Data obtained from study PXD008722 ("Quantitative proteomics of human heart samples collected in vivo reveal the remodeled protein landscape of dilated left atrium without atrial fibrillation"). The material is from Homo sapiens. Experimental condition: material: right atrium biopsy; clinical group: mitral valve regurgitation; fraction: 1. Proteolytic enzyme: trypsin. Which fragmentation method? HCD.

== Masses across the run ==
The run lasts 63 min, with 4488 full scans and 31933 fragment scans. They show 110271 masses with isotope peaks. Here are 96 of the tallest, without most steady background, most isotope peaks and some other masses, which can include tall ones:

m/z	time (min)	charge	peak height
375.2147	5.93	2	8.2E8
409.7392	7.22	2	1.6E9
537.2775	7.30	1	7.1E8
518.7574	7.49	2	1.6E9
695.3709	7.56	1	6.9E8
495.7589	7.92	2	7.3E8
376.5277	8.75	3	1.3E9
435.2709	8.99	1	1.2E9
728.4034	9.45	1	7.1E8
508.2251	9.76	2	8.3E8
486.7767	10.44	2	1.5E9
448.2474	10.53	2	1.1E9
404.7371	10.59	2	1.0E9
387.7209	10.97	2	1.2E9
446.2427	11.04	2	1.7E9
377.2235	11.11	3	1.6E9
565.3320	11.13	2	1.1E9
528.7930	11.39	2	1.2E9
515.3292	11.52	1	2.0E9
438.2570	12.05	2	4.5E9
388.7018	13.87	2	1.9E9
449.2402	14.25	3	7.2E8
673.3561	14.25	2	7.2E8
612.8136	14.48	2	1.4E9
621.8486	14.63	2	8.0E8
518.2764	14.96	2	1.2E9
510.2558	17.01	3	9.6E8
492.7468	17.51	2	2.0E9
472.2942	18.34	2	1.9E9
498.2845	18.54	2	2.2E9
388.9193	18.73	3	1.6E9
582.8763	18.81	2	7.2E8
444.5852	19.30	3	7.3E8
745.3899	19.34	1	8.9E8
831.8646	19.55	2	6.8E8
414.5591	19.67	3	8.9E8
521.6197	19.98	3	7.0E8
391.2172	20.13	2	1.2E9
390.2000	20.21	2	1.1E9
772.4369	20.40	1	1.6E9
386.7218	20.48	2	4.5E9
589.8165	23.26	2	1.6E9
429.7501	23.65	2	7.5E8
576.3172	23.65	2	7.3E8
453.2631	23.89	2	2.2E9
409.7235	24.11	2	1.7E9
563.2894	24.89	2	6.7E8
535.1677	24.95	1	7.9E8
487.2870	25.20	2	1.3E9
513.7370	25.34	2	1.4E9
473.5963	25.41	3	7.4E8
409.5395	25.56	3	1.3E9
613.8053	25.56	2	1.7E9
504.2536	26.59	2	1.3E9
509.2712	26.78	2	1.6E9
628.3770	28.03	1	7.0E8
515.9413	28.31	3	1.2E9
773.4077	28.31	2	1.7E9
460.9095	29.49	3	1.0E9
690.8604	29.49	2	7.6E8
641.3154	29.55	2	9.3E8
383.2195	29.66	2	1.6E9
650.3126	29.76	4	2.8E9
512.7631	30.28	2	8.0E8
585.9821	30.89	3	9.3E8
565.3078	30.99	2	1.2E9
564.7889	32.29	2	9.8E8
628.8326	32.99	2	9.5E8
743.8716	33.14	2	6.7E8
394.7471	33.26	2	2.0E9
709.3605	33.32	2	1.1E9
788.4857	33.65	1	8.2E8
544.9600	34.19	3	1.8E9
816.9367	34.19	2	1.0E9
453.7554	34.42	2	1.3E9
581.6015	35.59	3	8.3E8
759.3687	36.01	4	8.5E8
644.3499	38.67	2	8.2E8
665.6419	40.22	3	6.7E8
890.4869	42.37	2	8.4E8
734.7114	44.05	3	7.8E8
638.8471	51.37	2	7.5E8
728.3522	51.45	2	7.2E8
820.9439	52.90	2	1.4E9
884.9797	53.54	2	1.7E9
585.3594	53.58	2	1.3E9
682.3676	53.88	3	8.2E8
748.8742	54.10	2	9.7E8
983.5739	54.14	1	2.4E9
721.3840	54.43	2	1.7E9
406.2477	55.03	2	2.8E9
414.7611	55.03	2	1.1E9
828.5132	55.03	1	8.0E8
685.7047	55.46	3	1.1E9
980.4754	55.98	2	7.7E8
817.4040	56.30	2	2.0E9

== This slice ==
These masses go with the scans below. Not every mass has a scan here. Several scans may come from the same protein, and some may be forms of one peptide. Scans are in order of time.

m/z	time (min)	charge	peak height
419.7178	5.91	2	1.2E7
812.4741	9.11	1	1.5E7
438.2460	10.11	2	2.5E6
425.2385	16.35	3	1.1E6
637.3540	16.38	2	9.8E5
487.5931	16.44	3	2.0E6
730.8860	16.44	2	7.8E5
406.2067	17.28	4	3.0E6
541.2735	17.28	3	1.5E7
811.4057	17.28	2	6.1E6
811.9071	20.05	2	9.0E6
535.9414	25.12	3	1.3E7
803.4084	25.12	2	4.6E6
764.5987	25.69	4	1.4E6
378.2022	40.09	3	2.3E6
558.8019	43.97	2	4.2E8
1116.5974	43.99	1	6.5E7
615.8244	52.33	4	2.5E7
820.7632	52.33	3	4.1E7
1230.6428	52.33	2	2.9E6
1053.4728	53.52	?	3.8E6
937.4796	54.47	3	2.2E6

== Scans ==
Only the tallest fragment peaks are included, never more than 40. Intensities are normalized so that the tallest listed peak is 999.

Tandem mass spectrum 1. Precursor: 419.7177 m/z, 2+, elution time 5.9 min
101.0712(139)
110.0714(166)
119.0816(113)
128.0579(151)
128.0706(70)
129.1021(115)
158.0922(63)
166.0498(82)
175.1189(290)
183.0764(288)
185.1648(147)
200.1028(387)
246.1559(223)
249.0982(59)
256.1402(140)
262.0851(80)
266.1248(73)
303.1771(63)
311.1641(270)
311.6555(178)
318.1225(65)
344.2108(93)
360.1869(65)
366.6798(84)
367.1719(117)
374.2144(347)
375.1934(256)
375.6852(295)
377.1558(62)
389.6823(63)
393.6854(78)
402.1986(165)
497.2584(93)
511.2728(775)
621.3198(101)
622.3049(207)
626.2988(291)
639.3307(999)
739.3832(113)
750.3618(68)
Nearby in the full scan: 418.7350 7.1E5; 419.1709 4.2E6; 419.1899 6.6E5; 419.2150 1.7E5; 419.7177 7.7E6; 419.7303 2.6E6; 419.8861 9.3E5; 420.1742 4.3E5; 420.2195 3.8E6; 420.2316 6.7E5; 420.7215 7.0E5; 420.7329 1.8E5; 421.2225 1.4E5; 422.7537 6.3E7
Assignment: AQQHQAR 0.99
Fragment ions: 175.12 (y1), 246.16 (y2), 374.21 (y3), 511.27 (y4), 256.14 (y4 2+), 639.33 (y5), 200.10 (b2), 158.09 (y1-NH3), 622.30 (y5-NH3), 311.66 (y5-NH3 2+), 750.36 (y6-NH3), 375.69 (y6-NH3 2+), 183.08 (b2-NH3), 266.12 (QH internal), 101.07 (imm. Q), 110.07 (imm. H)

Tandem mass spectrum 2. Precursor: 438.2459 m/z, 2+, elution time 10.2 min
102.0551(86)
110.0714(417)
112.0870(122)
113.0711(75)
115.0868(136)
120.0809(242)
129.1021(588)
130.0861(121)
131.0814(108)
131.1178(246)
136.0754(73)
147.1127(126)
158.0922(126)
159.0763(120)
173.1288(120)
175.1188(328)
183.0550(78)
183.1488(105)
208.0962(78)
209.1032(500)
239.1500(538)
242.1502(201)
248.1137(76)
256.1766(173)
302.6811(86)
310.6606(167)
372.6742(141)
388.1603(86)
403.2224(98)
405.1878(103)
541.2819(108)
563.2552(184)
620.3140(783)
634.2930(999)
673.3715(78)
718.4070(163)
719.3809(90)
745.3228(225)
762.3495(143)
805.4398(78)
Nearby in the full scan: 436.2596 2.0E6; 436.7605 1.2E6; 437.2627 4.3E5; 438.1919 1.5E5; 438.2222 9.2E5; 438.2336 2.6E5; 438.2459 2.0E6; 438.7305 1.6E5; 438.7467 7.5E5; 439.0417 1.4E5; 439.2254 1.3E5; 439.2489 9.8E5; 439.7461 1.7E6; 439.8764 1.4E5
Assignment: VRPFNSR 0.50 / something else 0.50
Fragment ions: 175.12 (y1), 620.31 (y5), 310.66 (y5 2+), 256.18 (b2), 158.09 (y1-NH3), 239.15 (b2-NH3), 112.09 (imm. R-NH3), 120.08 (imm. F)

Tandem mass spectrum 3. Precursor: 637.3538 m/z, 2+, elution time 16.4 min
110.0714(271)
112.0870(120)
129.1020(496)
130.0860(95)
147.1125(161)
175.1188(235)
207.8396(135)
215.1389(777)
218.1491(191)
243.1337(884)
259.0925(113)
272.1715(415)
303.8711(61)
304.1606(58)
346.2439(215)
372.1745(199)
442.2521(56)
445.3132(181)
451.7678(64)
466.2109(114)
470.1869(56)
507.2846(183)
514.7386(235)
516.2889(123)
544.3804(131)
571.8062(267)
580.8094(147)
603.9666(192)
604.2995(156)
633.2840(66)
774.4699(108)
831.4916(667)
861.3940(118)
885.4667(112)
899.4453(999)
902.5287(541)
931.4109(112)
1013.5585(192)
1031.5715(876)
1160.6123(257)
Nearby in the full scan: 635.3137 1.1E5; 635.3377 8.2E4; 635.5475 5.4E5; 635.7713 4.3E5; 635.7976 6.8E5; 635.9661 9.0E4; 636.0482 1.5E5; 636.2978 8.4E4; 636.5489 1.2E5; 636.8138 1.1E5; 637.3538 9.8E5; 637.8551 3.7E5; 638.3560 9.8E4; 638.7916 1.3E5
Assignment: IQ(deam)EAGTEVVKAK 0.99
Fragment ions: 147.11 (y1), 218.15 (y2), 346.24 (y3), 445.31 (y4), 544.38 (y5), 774.47 (y7), 831.49 (y8), 902.53 (y9), 451.77 (y9 2+), 1031.57 (y10), 516.29 (y10 2+), 1160.61 (y11), 580.81 (y11 2+), 243.13 (b2), 372.17 (b3), 129.10 (y1-H2O), 130.09 (y1-NH3), 1013.56 (y10-H2O), 507.28 (y10-H2O 2+), 571.81 (y11-H2O 2+), 215.14 (a2), 259.09 (Q(deam)E internal)

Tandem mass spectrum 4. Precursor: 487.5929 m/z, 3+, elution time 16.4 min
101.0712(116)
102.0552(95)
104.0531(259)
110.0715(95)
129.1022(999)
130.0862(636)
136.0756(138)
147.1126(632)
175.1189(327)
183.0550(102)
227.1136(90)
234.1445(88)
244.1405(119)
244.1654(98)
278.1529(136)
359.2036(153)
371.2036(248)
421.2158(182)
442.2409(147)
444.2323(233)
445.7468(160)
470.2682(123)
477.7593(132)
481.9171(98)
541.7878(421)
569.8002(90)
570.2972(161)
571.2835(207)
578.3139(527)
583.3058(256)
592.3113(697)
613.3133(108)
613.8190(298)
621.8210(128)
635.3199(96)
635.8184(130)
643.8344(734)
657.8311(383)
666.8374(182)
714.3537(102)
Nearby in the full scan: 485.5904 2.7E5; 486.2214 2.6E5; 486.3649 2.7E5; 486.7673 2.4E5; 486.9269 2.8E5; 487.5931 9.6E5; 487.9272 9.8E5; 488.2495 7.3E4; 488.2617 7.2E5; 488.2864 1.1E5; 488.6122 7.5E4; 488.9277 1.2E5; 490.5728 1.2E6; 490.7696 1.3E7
Assignment: RVDAENRLQTMK 0.99
Fragment ions: 147.11 (y1), 278.15 (y2), 445.75 (y7 2+), 371.20 (b3), 442.24 (b4), 571.28 (b5), 421.22 (b7 2+), 477.76 (b8 2+), 541.79 (b9 2+), 592.31 (b10 2+), 657.83 (b11 2+), 129.10 (y1-H2O), 130.09 (y1-NH3), 643.83 (y11-H2O 2+), 583.31 (b10-H2O 2+), 481.92 (precursor-NH3 3+), 101.07 (imm. Q), 102.06 (imm. E), 104.05 (imm. M)

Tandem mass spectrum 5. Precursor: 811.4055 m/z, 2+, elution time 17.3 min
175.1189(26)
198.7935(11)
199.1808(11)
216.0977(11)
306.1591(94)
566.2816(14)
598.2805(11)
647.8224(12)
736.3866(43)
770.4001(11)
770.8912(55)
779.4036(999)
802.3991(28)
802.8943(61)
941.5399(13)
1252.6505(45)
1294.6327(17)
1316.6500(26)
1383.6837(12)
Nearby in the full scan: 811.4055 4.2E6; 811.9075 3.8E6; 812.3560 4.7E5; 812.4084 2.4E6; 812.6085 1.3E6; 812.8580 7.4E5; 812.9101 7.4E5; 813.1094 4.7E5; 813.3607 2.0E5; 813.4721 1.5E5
Assignment: LLAEKEREM(ox)AEMR 0.90
Fragment ions: 175.12 (y1), 306.16 (y2), 598.28 (y9 2+), 1316.65 (b11), 566.28 (y9-CH4SO 2+), 1252.65 (b11-CH4SO), 199.18 (a2), 779.40 (precursor-CH4SO 2+), 802.40 (precursor-H2O 2+), 802.89 (precursor-NH3 2+)

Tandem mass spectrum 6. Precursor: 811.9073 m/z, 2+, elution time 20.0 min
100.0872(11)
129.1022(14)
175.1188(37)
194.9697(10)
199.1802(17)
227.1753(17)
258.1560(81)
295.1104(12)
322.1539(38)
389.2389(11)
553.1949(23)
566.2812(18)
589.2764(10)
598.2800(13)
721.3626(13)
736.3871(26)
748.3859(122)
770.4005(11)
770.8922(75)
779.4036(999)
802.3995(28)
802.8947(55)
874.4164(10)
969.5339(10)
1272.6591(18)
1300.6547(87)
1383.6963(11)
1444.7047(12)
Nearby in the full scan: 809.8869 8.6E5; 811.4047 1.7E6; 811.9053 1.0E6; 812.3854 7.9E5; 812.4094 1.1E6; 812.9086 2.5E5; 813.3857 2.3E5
Assignment: LLAEKEREMAEM(ox)R as its M+1 isotope 0.90
Fragment ions: 175.12 (y1), 322.15 (y2), 598.28 (y9 2+), 227.18 (b2), 969.53 (b8), 1300.65 (b11), 258.16 (y2-CH4SO), 874.42 (y7-CH4SO), 566.28 (y9-CH4SO 2+), 589.28 (y9-H2O 2+), 1383.70 (b12-CH4SO), 199.18 (a2), 1272.66 (a11), 779.40 (precursor-CH4SO 2+), 802.40 (precursor-H2O 2+), 802.89 (precursor-NH3 2+)

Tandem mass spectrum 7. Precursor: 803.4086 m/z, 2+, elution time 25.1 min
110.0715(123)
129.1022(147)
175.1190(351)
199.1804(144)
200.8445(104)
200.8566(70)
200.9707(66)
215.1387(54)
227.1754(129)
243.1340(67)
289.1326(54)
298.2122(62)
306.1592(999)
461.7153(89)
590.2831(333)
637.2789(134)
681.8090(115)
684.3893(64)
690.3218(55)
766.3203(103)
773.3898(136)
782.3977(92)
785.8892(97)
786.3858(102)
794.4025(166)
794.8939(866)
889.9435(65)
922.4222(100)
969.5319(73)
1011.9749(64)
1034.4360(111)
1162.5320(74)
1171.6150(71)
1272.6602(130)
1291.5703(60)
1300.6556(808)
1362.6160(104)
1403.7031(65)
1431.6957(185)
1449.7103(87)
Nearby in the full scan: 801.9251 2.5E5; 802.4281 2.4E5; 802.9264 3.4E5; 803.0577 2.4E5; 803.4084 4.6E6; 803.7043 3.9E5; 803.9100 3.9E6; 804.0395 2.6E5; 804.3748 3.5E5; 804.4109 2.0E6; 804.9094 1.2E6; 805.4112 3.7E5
Against scan 5, this peptide measures about 15.99 Da lighter. Recurring here: that scan's y1 and y2. Moved by the same mass, divided by the ion's charge: scan 5's b11 to 1300.66, y9 2+ to 590.28.
Assignment: LLAEKEREMAEMR 0.99
Fragment ions: 175.12 (y1), 306.16 (y2), 637.28 (y5), 766.32 (y6), 922.42 (y7), 461.72 (y7 2+), 590.28 (y9 2+), 690.32 (y11 2+), 227.18 (b2), 298.21 (b3), 684.39 (b6), 969.53 (b8), 1171.62 (b10), 1300.66 (b11), 1431.70 (b12), 289.13 (y2-NH3), 1034.44 (y8-NH3), 1162.53 (y9-NH3), 1291.57 (y10-NH3), 1362.62 (y11-NH3), 681.81 (y11-NH3 2+), 199.18 (a2), 1272.66 (a11), 1403.70 (a12), 794.40 (precursor-H2O 2+), 794.89 (precursor-NH3 2+)

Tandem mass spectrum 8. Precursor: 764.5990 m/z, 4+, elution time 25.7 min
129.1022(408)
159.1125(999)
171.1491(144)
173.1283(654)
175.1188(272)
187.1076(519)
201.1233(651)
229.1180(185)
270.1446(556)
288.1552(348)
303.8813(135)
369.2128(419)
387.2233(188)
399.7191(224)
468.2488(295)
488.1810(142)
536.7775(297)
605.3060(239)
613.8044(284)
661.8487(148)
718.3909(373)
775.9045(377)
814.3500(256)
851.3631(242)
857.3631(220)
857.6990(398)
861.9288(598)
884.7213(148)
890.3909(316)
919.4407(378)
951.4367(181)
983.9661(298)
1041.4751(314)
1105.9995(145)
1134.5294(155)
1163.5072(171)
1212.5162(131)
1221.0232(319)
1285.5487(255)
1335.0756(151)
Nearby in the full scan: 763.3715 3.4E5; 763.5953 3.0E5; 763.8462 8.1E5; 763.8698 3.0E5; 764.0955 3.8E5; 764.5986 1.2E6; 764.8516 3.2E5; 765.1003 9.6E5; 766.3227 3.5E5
Assignment: SVTVVEDDEDEDGDDLLHHHHVSGSRR 0.99
Fragment ions: 175.12 (y1), 399.72 (y7 2+), 468.25 (y8 2+), 536.78 (y9 2+), 605.31 (y10 2+), 661.85 (y11 2+), 718.39 (y12 2+), 775.90 (y13 2+), 861.93 (y15 2+), 919.44 (y16 2+), 983.97 (y17 2+), 1041.48 (y18 2+), 1106.00 (y19 2+), 1163.51 (y20 2+), 1221.02 (y21 2+), 814.35 (y21 3+), 1285.55 (y22 2+), 857.36 (y22 3+), 1335.08 (y23 2+), 890.39 (y23 3+), 187.11 (b2), 288.16 (b3), 387.22 (b4), 1212.52 (y21-NH3 2+), 270.14 (b3-H2O), 369.21 (b4-H2O), 159.11 (a2), 173.13 (VT-CO internal), 201.12 (VT internal), 229.12 (VE internal), 857.70 (y22 3+ isotope)

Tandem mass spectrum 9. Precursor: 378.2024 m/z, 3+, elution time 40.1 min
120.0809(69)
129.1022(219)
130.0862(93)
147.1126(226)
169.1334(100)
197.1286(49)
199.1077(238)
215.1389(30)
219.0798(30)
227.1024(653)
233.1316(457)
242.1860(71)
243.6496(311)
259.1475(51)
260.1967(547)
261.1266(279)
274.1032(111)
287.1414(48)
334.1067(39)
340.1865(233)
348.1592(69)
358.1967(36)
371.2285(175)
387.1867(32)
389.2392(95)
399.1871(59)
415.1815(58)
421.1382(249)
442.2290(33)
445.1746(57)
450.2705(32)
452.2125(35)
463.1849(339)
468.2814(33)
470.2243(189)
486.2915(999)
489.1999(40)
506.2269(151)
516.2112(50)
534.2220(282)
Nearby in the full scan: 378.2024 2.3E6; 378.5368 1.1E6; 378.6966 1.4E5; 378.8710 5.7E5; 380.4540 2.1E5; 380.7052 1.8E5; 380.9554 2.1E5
Assignment: M(ox)ISDAIPELK 0.99
Fragment ions: 147.11 (y1), 260.20 (y2), 389.24 (y3), 486.29 (y4), 243.65 (y4 2+), 261.13 (b2), 348.16 (b3), 463.18 (b4), 534.22 (b5), 129.10 (y1-H2O), 130.09 (y1-NH3), 242.19 (y2-H2O), 371.23 (y3-H2O), 468.28 (y4-H2O), 197.13 (b2-CH4SO), 399.19 (b4-CH4SO), 445.17 (b4-H2O), 470.22 (b5-CH4SO), 516.21 (b5-H2O), 233.13 (a2), 506.23 (a5), 199.11 (PE-CO internal), 227.10 (PE internal), 274.10 (SDA internal), 340.19 (IPE internal), 387.19 (ISDA internal)

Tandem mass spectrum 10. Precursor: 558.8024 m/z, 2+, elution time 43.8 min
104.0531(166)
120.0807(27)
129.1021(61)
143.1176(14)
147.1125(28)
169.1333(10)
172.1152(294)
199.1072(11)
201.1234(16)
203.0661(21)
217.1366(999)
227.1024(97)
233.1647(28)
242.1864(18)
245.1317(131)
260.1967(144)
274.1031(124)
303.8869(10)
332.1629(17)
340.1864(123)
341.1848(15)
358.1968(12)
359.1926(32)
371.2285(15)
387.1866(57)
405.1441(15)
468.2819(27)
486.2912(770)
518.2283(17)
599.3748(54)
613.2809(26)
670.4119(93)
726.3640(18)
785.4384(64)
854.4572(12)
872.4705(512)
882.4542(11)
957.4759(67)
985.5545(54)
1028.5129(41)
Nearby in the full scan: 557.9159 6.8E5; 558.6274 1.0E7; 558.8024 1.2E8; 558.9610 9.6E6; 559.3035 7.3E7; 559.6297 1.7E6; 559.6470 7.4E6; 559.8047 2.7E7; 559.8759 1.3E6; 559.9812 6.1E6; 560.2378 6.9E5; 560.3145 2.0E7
Against scan 9, the neutral mass is about 16.00 Da lighter. Recurring here: scan 9's y1, y2 and y4. Shifted by that mass: scan 9's b2 to 245.13, b3 to 332.16, b5 to 518.23.
Assignment: MISDAIPELK 0.99
Fragment ions: 147.11 (y1), 260.20 (y2), 486.29 (y4), 599.37 (y5), 670.41 (y6), 785.44 (y7), 872.47 (y8), 985.55 (y9), 245.13 (b2), 332.16 (b3), 518.23 (b5), 129.10 (y1-H2O), 242.19 (y2-H2O), 371.23 (y3-H2O), 468.28 (y4-H2O), 854.46 (y8-H2O), 217.14 (a2), 199.11 (PE-CO internal), 201.12 (IS internal), 203.07 (SD internal), 227.10 (PE internal), 274.10 (SDA internal), 340.19 (IPE internal), 387.19 (ISDA internal), 104.05 (imm. M)

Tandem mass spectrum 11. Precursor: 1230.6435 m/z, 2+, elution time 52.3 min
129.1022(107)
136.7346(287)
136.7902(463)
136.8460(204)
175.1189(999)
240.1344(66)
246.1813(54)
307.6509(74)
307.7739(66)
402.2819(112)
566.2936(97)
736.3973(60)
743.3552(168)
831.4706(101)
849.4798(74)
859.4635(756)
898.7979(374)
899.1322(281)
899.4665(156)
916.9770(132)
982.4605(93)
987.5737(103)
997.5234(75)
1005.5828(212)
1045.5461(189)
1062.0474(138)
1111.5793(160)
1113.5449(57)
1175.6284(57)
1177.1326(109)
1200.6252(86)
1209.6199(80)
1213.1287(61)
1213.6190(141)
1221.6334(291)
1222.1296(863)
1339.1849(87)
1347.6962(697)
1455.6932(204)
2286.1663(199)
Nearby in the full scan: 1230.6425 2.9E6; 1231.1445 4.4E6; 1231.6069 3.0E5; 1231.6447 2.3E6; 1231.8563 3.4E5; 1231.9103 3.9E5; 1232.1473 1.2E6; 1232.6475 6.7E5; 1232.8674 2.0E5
Assignment: LQEKEDLQELNDRLAVYIDR 0.90
Fragment ions: 175.12 (y1), 566.29 (y4), 736.40 (y6), 849.48 (y7), 1005.58 (y8), 859.46 (y14 2+), 916.98 (y15 2+), 1045.55 (y17 2+), 743.36 (b6), 1113.54 (b9), 1455.69 (b12), 2286.17 (b19), 831.47 (y7-H2O), 987.57 (y8-H2O), 1221.63 (precursor-H2O 2+), 1222.13 (precursor-NH3 2+)

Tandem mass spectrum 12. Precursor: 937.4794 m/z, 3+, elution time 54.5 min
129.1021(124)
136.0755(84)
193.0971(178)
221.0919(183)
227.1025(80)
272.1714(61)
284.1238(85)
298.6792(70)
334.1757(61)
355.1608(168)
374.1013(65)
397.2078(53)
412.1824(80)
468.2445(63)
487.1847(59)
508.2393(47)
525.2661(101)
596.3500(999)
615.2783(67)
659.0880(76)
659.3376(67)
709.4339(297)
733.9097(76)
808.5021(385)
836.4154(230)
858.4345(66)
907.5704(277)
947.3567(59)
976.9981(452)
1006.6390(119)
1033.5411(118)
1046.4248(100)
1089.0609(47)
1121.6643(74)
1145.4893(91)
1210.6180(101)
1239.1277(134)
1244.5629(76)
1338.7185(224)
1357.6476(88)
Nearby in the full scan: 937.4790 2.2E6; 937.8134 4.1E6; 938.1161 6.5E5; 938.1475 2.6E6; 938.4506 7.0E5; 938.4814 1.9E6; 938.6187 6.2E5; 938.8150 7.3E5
Assignment: none found

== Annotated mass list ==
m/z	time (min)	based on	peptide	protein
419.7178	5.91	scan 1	AQQHQAR	NDUFV1
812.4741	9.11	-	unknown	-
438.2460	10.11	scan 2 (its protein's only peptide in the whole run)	VRPFNSR (uncertain)	KIF1B (or a close relative), if the peptide is right (rests on one peptide)
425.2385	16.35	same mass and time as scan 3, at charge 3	IQ(deam)EAGTEVVKAK	MDH2
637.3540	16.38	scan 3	IQ(deam)EAGTEVVKAK	MDH2
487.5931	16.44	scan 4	RVDAENRLQTMK	LMNA
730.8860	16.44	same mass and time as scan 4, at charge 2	RVDAENRLQTMK	LMNA
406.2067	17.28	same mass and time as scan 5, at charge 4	LLAEKEREM(ox)AEMR	LMNA
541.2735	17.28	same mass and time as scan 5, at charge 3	LLAEKEREM(ox)AEMR	LMNA
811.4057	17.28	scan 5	LLAEKEREM(ox)AEMR	LMNA
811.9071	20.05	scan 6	LLAEKEREMAEM(ox)R as its M+1 isotope	LMNA
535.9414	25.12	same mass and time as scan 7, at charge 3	LLAEKEREMAEMR	LMNA
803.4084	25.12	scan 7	LLAEKEREMAEMR	LMNA
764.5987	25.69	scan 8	SVTVVEDDEDEDGDDLLHHHHVSGSRR	a variant or close relative of LMNA
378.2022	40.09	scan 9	M(ox)ISDAIPELK	MDH2
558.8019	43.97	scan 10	MISDAIPELK	MDH2
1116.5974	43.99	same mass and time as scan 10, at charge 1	MISDAIPELK	MDH2
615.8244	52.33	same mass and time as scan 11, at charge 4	LQEKEDLQELNDRLAVYIDR	LMNA
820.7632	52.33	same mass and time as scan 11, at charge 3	LQEKEDLQELNDRLAVYIDR	LMNA
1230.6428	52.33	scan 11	LQEKEDLQELNDRLAVYIDR	LMNA
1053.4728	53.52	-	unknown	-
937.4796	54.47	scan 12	unknown	-

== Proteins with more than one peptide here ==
- Scans 3, 9 and 10: 2 peptides of Malate dehydrogenase, mitochondrial (MDH2, P40926). These scans cover residues 230-241 and 315-324 of its 338 residues.
- Scans 4, 5, 6, 7, 8 and 11: 4 peptides of Prelamin-A/C (LMNA, P02545) or of its close relatives.